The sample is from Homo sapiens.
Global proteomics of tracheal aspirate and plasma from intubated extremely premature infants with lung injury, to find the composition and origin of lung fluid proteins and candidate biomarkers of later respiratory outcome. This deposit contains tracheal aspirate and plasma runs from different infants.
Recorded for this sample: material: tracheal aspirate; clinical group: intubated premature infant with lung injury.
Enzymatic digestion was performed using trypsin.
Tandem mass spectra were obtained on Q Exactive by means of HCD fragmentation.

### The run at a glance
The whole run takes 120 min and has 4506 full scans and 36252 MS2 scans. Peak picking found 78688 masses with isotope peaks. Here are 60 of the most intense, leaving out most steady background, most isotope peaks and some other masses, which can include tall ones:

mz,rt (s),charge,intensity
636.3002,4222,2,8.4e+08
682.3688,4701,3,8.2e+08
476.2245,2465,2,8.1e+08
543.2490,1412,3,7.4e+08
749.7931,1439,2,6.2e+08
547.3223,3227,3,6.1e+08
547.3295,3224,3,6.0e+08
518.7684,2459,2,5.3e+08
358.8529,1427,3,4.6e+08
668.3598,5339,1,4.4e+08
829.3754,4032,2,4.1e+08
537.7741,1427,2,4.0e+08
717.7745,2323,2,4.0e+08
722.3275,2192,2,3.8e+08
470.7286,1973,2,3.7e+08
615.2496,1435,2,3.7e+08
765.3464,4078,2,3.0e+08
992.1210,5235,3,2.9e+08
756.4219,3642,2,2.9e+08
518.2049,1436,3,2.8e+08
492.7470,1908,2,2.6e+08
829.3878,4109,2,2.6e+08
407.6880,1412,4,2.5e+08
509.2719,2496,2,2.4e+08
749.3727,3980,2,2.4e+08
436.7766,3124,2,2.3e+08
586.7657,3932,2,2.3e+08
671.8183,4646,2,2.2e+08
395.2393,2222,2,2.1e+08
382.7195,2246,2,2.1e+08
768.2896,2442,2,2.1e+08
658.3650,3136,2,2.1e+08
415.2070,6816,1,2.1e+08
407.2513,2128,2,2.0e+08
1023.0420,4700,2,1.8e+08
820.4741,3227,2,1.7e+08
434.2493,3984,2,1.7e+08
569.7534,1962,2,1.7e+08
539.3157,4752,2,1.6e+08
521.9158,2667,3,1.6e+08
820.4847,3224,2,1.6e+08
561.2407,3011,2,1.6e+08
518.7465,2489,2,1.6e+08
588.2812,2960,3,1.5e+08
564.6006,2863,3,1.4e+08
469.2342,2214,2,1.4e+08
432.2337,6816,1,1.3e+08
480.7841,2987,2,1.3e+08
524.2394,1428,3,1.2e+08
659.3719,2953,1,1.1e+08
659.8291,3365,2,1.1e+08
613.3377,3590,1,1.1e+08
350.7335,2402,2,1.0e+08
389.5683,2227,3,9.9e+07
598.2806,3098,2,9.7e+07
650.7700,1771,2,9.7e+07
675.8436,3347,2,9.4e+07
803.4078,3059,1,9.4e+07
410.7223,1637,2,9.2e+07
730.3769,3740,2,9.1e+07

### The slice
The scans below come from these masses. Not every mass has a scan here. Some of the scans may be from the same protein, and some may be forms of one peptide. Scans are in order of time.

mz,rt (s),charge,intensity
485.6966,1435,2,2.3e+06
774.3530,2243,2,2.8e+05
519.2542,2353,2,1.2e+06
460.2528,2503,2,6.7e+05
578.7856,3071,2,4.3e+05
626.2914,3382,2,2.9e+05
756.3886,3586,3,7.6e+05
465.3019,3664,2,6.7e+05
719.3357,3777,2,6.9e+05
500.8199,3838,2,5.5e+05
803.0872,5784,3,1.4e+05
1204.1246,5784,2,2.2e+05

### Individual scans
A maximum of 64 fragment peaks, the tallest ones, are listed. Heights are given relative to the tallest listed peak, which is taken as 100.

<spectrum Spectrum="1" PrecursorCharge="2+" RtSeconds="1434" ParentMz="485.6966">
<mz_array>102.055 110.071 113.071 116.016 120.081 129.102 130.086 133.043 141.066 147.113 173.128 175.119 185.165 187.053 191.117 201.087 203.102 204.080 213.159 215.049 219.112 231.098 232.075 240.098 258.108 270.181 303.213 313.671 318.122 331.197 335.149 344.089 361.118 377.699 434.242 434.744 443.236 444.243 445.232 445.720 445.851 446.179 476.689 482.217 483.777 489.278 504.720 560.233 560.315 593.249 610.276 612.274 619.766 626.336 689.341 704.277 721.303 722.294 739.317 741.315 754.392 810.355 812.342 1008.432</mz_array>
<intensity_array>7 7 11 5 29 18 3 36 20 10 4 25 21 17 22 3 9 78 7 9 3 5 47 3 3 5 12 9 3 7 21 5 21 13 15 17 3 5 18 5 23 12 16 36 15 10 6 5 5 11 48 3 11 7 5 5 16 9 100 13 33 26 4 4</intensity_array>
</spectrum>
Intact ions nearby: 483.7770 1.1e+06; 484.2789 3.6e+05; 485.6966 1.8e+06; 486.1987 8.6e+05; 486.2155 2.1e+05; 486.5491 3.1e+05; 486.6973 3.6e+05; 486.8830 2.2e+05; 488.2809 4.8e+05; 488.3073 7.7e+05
Ranking:
#1 C[Carbamidomethyl]AEQFC[Carbamidomethyl]R, probability 99%
Labelled peaks:
102.055	imm E
120.081	imm F
133.043	a1
175.119	y1
201.087	int(AE)
204.080	a2
232.075	b2
240.098	int(EQ-H2O)
258.108	int(EQ)
318.122	y2-NH3
335.149	y2
361.118	b3
476.689	parent-H2O^2
482.217	y3
593.249	y4-NH3
610.276	y4
721.303	y5-H2O
722.294	y5-NH3
739.317	y5
810.355	y6

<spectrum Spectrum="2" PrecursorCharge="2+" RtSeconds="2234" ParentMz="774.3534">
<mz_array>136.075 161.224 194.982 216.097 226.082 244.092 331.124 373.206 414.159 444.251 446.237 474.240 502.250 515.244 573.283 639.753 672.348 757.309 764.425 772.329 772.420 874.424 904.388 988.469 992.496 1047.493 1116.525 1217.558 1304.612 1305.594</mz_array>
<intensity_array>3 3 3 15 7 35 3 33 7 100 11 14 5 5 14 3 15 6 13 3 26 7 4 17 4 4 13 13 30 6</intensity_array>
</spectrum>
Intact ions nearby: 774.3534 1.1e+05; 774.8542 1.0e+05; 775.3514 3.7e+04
Ranking:
#1 NESTQNCVVAEPEK, probability 99%
Labelled peaks:
216.097	a2
226.082	b2-H2O
244.092	b2
331.124	b3
373.206	y3
414.159	b4-H2O
502.250	y4
573.283	y5
672.348	y6
874.424	y8
988.469	y9
1116.525	y10
1217.558	y11
1304.612	y12

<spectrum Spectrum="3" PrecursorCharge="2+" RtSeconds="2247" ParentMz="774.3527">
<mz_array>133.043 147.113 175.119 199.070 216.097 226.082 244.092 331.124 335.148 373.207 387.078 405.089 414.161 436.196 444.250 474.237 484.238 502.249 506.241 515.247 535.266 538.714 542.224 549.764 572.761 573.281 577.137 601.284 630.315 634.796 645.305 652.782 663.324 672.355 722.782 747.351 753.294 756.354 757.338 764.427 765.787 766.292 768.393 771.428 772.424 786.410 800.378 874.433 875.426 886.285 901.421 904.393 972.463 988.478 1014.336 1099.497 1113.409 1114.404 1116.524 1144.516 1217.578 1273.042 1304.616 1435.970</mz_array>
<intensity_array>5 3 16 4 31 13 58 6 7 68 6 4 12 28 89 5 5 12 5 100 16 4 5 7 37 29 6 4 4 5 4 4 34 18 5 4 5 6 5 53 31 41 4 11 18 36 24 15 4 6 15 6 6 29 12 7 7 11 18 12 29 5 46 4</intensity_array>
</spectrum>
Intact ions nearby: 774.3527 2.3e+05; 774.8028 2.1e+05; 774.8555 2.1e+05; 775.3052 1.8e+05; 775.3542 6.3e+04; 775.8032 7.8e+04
Same precursor as scan 2 and at about the same time. Shared peaks include that scan's y4, y5, y6, y8, y9, y10, y11 and y12.
Ranking:
#1 NESTQNCVVAEPEK, probability 99%
Labelled peaks:
147.113	y1
216.097	a2
226.082	b2-H2O
244.092	b2
331.124	b3
373.207	y3
414.161	b4-H2O
484.238	y4-H2O
502.249	y4
542.224	b5-H2O
549.764	y10-H2O^2
573.281	y5
672.355	y6
771.428	y7
874.433	y8
988.478	y9
1099.497	y10-NH3
1116.524	y10
1217.578	y11
1304.616	y12

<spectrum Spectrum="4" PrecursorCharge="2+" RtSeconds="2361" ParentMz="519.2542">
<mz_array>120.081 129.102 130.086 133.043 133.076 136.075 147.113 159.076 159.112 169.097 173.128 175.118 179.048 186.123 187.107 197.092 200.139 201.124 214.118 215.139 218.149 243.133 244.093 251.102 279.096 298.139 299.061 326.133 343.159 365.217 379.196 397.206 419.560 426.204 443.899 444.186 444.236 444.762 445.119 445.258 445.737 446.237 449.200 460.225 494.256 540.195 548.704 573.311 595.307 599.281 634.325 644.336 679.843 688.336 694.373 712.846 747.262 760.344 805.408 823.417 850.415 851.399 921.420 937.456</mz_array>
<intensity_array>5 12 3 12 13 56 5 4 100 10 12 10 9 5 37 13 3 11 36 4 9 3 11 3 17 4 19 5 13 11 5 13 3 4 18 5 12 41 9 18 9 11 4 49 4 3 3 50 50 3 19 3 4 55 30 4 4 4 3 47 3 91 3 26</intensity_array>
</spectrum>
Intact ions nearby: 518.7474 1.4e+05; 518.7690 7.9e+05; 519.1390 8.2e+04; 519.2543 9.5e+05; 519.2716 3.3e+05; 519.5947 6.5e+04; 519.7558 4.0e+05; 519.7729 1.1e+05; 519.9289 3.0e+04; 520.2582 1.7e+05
Ranking:
#1 SVYDLGNNR, probability 99%
Labelled peaks:
136.075	imm Y
159.112	a2
169.097	b2-H2O
175.118	y1
187.107	b2
251.102	int(YD-CO)
279.096	int(YD)
426.204	y7^2
449.200	int(YDLG)
460.225	y4
573.311	y5
688.336	y6
851.399	y7

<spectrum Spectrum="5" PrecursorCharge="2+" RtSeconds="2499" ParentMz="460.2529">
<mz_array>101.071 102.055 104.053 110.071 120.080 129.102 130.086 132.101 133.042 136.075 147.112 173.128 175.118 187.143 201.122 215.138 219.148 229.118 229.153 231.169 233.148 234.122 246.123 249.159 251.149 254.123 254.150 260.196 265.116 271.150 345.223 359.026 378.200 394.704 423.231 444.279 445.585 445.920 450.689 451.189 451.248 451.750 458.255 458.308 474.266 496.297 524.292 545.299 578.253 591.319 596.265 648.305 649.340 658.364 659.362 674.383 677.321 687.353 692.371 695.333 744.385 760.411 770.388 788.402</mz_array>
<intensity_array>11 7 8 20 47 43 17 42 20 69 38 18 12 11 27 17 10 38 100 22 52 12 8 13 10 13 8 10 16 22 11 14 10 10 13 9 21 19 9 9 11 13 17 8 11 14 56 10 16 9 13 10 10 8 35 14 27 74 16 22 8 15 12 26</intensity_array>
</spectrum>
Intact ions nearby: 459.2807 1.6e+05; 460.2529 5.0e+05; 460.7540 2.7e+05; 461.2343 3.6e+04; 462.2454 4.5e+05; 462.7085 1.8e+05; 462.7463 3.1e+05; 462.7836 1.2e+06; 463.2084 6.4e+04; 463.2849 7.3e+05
Ranking:
#1 NRPGVYTL, probability 95%
Labelled peaks:
132.101	y1
136.075	imm Y
215.138	y2-H2O
233.148	y2
254.123	b2-NH3
254.150	int(PGV)
271.150	b2
378.200	y3-H2O
394.704	b7^2
451.248	parent-H2O^2
496.297	a5
524.292	b5
659.362	a6
687.353	b6
760.411	a7
770.388	b7-H2O
788.402	b7

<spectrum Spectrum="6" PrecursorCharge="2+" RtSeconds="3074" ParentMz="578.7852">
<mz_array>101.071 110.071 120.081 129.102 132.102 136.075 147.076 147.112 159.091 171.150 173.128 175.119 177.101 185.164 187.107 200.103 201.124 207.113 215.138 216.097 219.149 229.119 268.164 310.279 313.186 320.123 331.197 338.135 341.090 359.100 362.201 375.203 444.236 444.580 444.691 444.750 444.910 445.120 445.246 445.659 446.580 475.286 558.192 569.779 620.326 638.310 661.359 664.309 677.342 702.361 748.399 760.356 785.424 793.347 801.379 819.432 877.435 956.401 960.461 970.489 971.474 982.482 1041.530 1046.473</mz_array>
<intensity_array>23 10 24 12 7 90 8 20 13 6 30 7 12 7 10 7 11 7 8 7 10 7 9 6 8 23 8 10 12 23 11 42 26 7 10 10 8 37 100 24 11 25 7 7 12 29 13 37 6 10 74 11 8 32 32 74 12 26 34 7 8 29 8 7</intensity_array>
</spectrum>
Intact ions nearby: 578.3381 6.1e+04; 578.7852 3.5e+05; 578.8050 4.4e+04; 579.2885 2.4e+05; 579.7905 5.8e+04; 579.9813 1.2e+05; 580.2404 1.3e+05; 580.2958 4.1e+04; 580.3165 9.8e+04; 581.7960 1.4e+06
Ranking:
#1 SSYASWIQSK, probability 99%
Labelled peaks:
101.071	imm Q
129.102	y1-H2O
136.075	imm Y
147.076	a2
147.112	y1
159.091	imm W
320.123	b3-H2O
338.135	b3
362.201	y3
475.286	y4
569.779	parent-H2O^2
661.359	y5
748.399	y6
819.432	y7
982.482	y8

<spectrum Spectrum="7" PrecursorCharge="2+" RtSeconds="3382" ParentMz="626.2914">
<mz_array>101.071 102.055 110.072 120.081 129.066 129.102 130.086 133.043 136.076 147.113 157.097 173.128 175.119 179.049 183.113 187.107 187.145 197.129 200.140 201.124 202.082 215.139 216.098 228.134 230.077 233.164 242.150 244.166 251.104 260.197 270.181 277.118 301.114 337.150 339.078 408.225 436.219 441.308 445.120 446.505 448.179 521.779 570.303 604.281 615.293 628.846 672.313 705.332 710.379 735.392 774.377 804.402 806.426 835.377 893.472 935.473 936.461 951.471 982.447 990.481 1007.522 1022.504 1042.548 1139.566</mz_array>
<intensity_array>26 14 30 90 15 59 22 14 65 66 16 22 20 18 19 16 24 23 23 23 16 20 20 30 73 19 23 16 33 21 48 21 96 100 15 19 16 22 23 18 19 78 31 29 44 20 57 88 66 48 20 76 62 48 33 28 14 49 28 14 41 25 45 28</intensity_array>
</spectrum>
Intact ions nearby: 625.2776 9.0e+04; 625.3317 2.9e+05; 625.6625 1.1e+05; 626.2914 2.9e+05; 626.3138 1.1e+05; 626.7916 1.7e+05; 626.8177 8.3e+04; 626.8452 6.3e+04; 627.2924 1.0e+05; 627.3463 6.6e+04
Ranking:
#1 NDAFVTGEWGR, probability 99%
Labelled peaks:
102.055	imm E
120.081	imm F
175.119	y1
202.082	a2
230.077	b2
301.114	b3
448.179	b4
604.281	y5
804.402	y7
951.471	y8
1022.504	y9

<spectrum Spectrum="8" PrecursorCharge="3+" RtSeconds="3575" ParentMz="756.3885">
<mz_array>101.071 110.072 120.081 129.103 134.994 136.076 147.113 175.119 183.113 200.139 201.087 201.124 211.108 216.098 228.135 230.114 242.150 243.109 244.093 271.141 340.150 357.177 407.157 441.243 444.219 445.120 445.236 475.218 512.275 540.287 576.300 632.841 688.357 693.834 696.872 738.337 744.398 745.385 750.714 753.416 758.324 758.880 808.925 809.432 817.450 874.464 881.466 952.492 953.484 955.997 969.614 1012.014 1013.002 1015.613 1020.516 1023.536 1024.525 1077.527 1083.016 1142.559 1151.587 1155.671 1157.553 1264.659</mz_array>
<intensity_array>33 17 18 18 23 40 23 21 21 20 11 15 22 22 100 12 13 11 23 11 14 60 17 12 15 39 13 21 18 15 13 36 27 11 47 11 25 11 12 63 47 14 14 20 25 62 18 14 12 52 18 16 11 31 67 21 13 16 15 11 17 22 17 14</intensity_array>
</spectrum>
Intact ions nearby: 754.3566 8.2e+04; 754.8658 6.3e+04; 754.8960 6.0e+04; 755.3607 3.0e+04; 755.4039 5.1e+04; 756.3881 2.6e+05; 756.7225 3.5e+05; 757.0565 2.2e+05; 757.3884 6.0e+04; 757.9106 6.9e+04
Ranking:
#1 LNEYNQLQLQAAHAQEQIR, probability 99%
Labelled peaks:
101.071	imm Q
110.072	imm H
136.076	imm Y
175.119	y1
200.139	a2
211.108	b2-NH3
216.098	int(NE-CO)
228.135	b2
242.150	int(QL)
243.109	int(NQ)
244.093	int(NE)
271.141	int(QAA)
340.150	b3-NH3
357.177	b3
407.157	int(NEY)
441.243	int(QLQA)
512.275	y9^2
576.300	y10^2
632.841	y11^2
688.357	y12-NH3^2
696.872	y12^2
744.398	y6
750.714	parent-NH3^3
753.416	y13^2
808.925	y14-NH3^2
809.432	y14-NH3^2 13C
817.450	y14^2
874.464	y15^2
881.466	y7
952.492	y8
955.997	y16^2
1012.014	y17-NH3^2
1020.516	y17^2
1023.536	y9
1077.527	y18^2
1151.587	y10
1264.659	y11

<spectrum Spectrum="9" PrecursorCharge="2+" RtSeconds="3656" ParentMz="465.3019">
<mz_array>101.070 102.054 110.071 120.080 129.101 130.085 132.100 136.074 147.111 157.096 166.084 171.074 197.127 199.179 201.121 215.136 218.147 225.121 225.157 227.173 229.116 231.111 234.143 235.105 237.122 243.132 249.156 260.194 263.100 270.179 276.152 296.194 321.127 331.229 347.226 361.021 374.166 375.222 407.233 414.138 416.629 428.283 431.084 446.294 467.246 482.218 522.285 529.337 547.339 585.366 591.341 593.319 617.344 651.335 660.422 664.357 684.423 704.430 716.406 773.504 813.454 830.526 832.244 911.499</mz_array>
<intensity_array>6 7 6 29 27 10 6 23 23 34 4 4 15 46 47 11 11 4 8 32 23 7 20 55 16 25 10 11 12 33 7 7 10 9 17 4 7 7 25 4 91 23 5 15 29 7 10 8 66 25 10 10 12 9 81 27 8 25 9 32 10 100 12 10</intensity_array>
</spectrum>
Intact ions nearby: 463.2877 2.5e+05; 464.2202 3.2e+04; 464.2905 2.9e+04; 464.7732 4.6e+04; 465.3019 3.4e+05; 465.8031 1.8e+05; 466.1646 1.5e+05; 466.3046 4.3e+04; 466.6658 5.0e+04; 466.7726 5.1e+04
Ranking:
#1 VGLLTVISK, probability 99%
Labelled peaks:
129.101	a2
130.085	y1-NH3
147.111	y1
157.096	b2
215.136	y4-NH3^2
234.143	y2
270.179	b3
347.226	y3
428.283	y4-H2O
446.294	y4
547.339	y5
660.422	y6
773.504	y7
830.526	y8

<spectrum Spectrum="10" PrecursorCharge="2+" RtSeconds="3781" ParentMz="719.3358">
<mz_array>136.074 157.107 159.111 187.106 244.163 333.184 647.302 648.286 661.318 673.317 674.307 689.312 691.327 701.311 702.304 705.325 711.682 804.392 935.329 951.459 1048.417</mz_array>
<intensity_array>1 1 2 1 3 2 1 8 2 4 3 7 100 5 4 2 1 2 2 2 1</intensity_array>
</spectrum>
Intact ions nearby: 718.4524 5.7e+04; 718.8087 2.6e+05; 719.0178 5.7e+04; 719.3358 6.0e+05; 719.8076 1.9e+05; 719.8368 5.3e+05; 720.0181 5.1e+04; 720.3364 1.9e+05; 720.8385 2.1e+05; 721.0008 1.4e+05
Ranking:
#1 SVNDAFVTGEWGR, probability 85%
Labelled peaks:
157.107	y1-H2O
159.111	a2
187.106	b2
705.325	y6
804.392	y7
951.459	y8

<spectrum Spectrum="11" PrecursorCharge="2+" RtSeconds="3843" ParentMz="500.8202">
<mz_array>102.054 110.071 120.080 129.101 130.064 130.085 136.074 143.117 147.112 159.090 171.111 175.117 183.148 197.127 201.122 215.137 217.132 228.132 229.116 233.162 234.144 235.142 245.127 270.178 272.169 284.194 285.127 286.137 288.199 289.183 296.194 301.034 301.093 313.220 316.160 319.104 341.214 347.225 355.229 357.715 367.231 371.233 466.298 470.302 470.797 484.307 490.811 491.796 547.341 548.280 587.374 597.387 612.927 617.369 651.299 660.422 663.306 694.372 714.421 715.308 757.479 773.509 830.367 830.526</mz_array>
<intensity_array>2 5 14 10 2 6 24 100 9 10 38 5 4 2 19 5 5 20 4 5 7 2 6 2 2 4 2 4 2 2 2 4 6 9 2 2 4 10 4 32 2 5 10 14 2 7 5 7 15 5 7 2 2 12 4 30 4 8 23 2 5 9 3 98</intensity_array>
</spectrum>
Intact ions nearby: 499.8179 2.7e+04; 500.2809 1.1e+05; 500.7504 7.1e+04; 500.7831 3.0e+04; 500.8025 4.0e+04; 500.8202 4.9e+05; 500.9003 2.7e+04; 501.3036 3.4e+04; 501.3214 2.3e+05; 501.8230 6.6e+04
Against scan 9, this peptide measures about 71.04 Da heavier. Recurring here: that scan's y1, y2, y3, y5, y6, y7 and y8. Moved by the same mass: that scan's b2 to 228.132 (b3 here), b3 to 341.214 (b4 here).
Ranking:
#1 AVGLLTVISK, probability 99%
Labelled peaks:
129.101	y1-H2O
130.085	y1-NH3
143.117	a2
147.112	y1
171.111	b2
197.127	int(LT-H2O)
201.122	int(TV)
215.137	int(LT)
228.132	b3
234.144	y2
270.178	int(VGL)
284.194	int(GLL)
313.220	a4
341.214	b4
347.225	y3
547.341	y5
660.422	y6
773.509	y7
830.526	y8

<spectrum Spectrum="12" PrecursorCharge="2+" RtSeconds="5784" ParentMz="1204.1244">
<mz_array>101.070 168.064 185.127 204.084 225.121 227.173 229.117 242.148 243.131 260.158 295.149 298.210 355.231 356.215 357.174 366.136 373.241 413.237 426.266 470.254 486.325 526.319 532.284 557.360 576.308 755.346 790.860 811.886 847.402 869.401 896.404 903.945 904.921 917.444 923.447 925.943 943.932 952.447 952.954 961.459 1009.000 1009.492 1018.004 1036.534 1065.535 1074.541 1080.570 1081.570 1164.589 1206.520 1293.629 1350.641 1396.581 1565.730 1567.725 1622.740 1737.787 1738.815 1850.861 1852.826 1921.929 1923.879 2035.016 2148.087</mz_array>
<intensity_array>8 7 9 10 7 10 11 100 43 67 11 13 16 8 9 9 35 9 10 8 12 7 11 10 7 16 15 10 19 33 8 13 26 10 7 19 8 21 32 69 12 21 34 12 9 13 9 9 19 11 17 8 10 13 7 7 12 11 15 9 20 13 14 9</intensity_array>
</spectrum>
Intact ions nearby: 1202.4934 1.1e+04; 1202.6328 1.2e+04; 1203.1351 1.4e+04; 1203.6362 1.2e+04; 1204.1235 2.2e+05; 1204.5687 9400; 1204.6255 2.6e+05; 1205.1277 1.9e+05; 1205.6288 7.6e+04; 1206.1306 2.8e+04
Ranking:
#1 DIIPHPSYLQEGSQGDIALLQL, probability 99%
Labelled peaks:
101.070	imm Q
185.127	int(IA)
227.173	int(II)
229.117	b2
242.148	y2-H2O
243.131	y2-NH3
260.158	y2
298.210	int(IAL)
355.231	y3-H2O
356.215	y3-NH3
357.174	int(GDIA)
373.241	y3
413.237	int(DIAL)
426.266	int(ALLQ)
486.325	y4
557.360	y5
576.308	b5
811.886	b15^2
869.401	b16^2
923.447	b8
925.943	b17^2
952.447	b18-H2O^2
952.954	b18-NH3^2
961.459	b18^2
1009.000	b19-H2O^2
1009.492	b19-NH3^2
1018.004	b19^2
1036.534	b9
1065.535	b20-H2O^2
1074.541	b20^2
1164.589	b10
1293.629	b11
1350.641	b12
1565.730	b14
1737.787	b16
1850.861	b17
1921.929	b18
2035.016	b19
2148.087	b20

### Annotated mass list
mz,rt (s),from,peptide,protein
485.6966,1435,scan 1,C[Carbamidomethyl]AEQFC[Carbamidomethyl]R,CSN1S1
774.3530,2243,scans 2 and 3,NESTQNCVVAEPEK,CSN1S1
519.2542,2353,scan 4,SVYDLGNNR,PGC
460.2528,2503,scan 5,NRPGVYTL,PRSS8
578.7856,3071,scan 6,SSYASWIQSK,PRSS8
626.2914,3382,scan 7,NDAFVTGEWGR,PRDX5
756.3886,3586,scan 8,LNEYNQLQLQAAHAQEQIR,CSN1S1
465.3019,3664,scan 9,VGLLTVISK,PSCA
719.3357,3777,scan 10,SVNDAFVTGEWGR,PRDX5
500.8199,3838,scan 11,AVGLLTVISK,PSCA
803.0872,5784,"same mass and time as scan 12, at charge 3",DIIPHPSYLQEGSQGDIALLQL,PRSS8
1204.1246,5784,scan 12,DIIPHPSYLQEGSQGDIALLQL,PRSS8

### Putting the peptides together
- Scans 1, 2, 3 and 8: 3 peptides of Alpha-S1-casein (CSN1S1, P47710). These scans cover residues 69-82 and 99-124 of its 185 residues.
- Scans 5, 6 and 12: 3 peptides of Prostasin (PRSS8, Q16651). These scans cover residues 119-140, 266-273 and 275-284 of its 343 residues.
- Scans 7 and 10: 2 peptides of Peroxiredoxin-5, mitochondrial (PRDX5, P30044). These scans cover residues 127-139 of its 214 residues.
- Scans 9 and 11: 2 peptides of Prostate stem cell antigen (PSCA, O43653). These scans cover residues 46-55 of its 114 residues.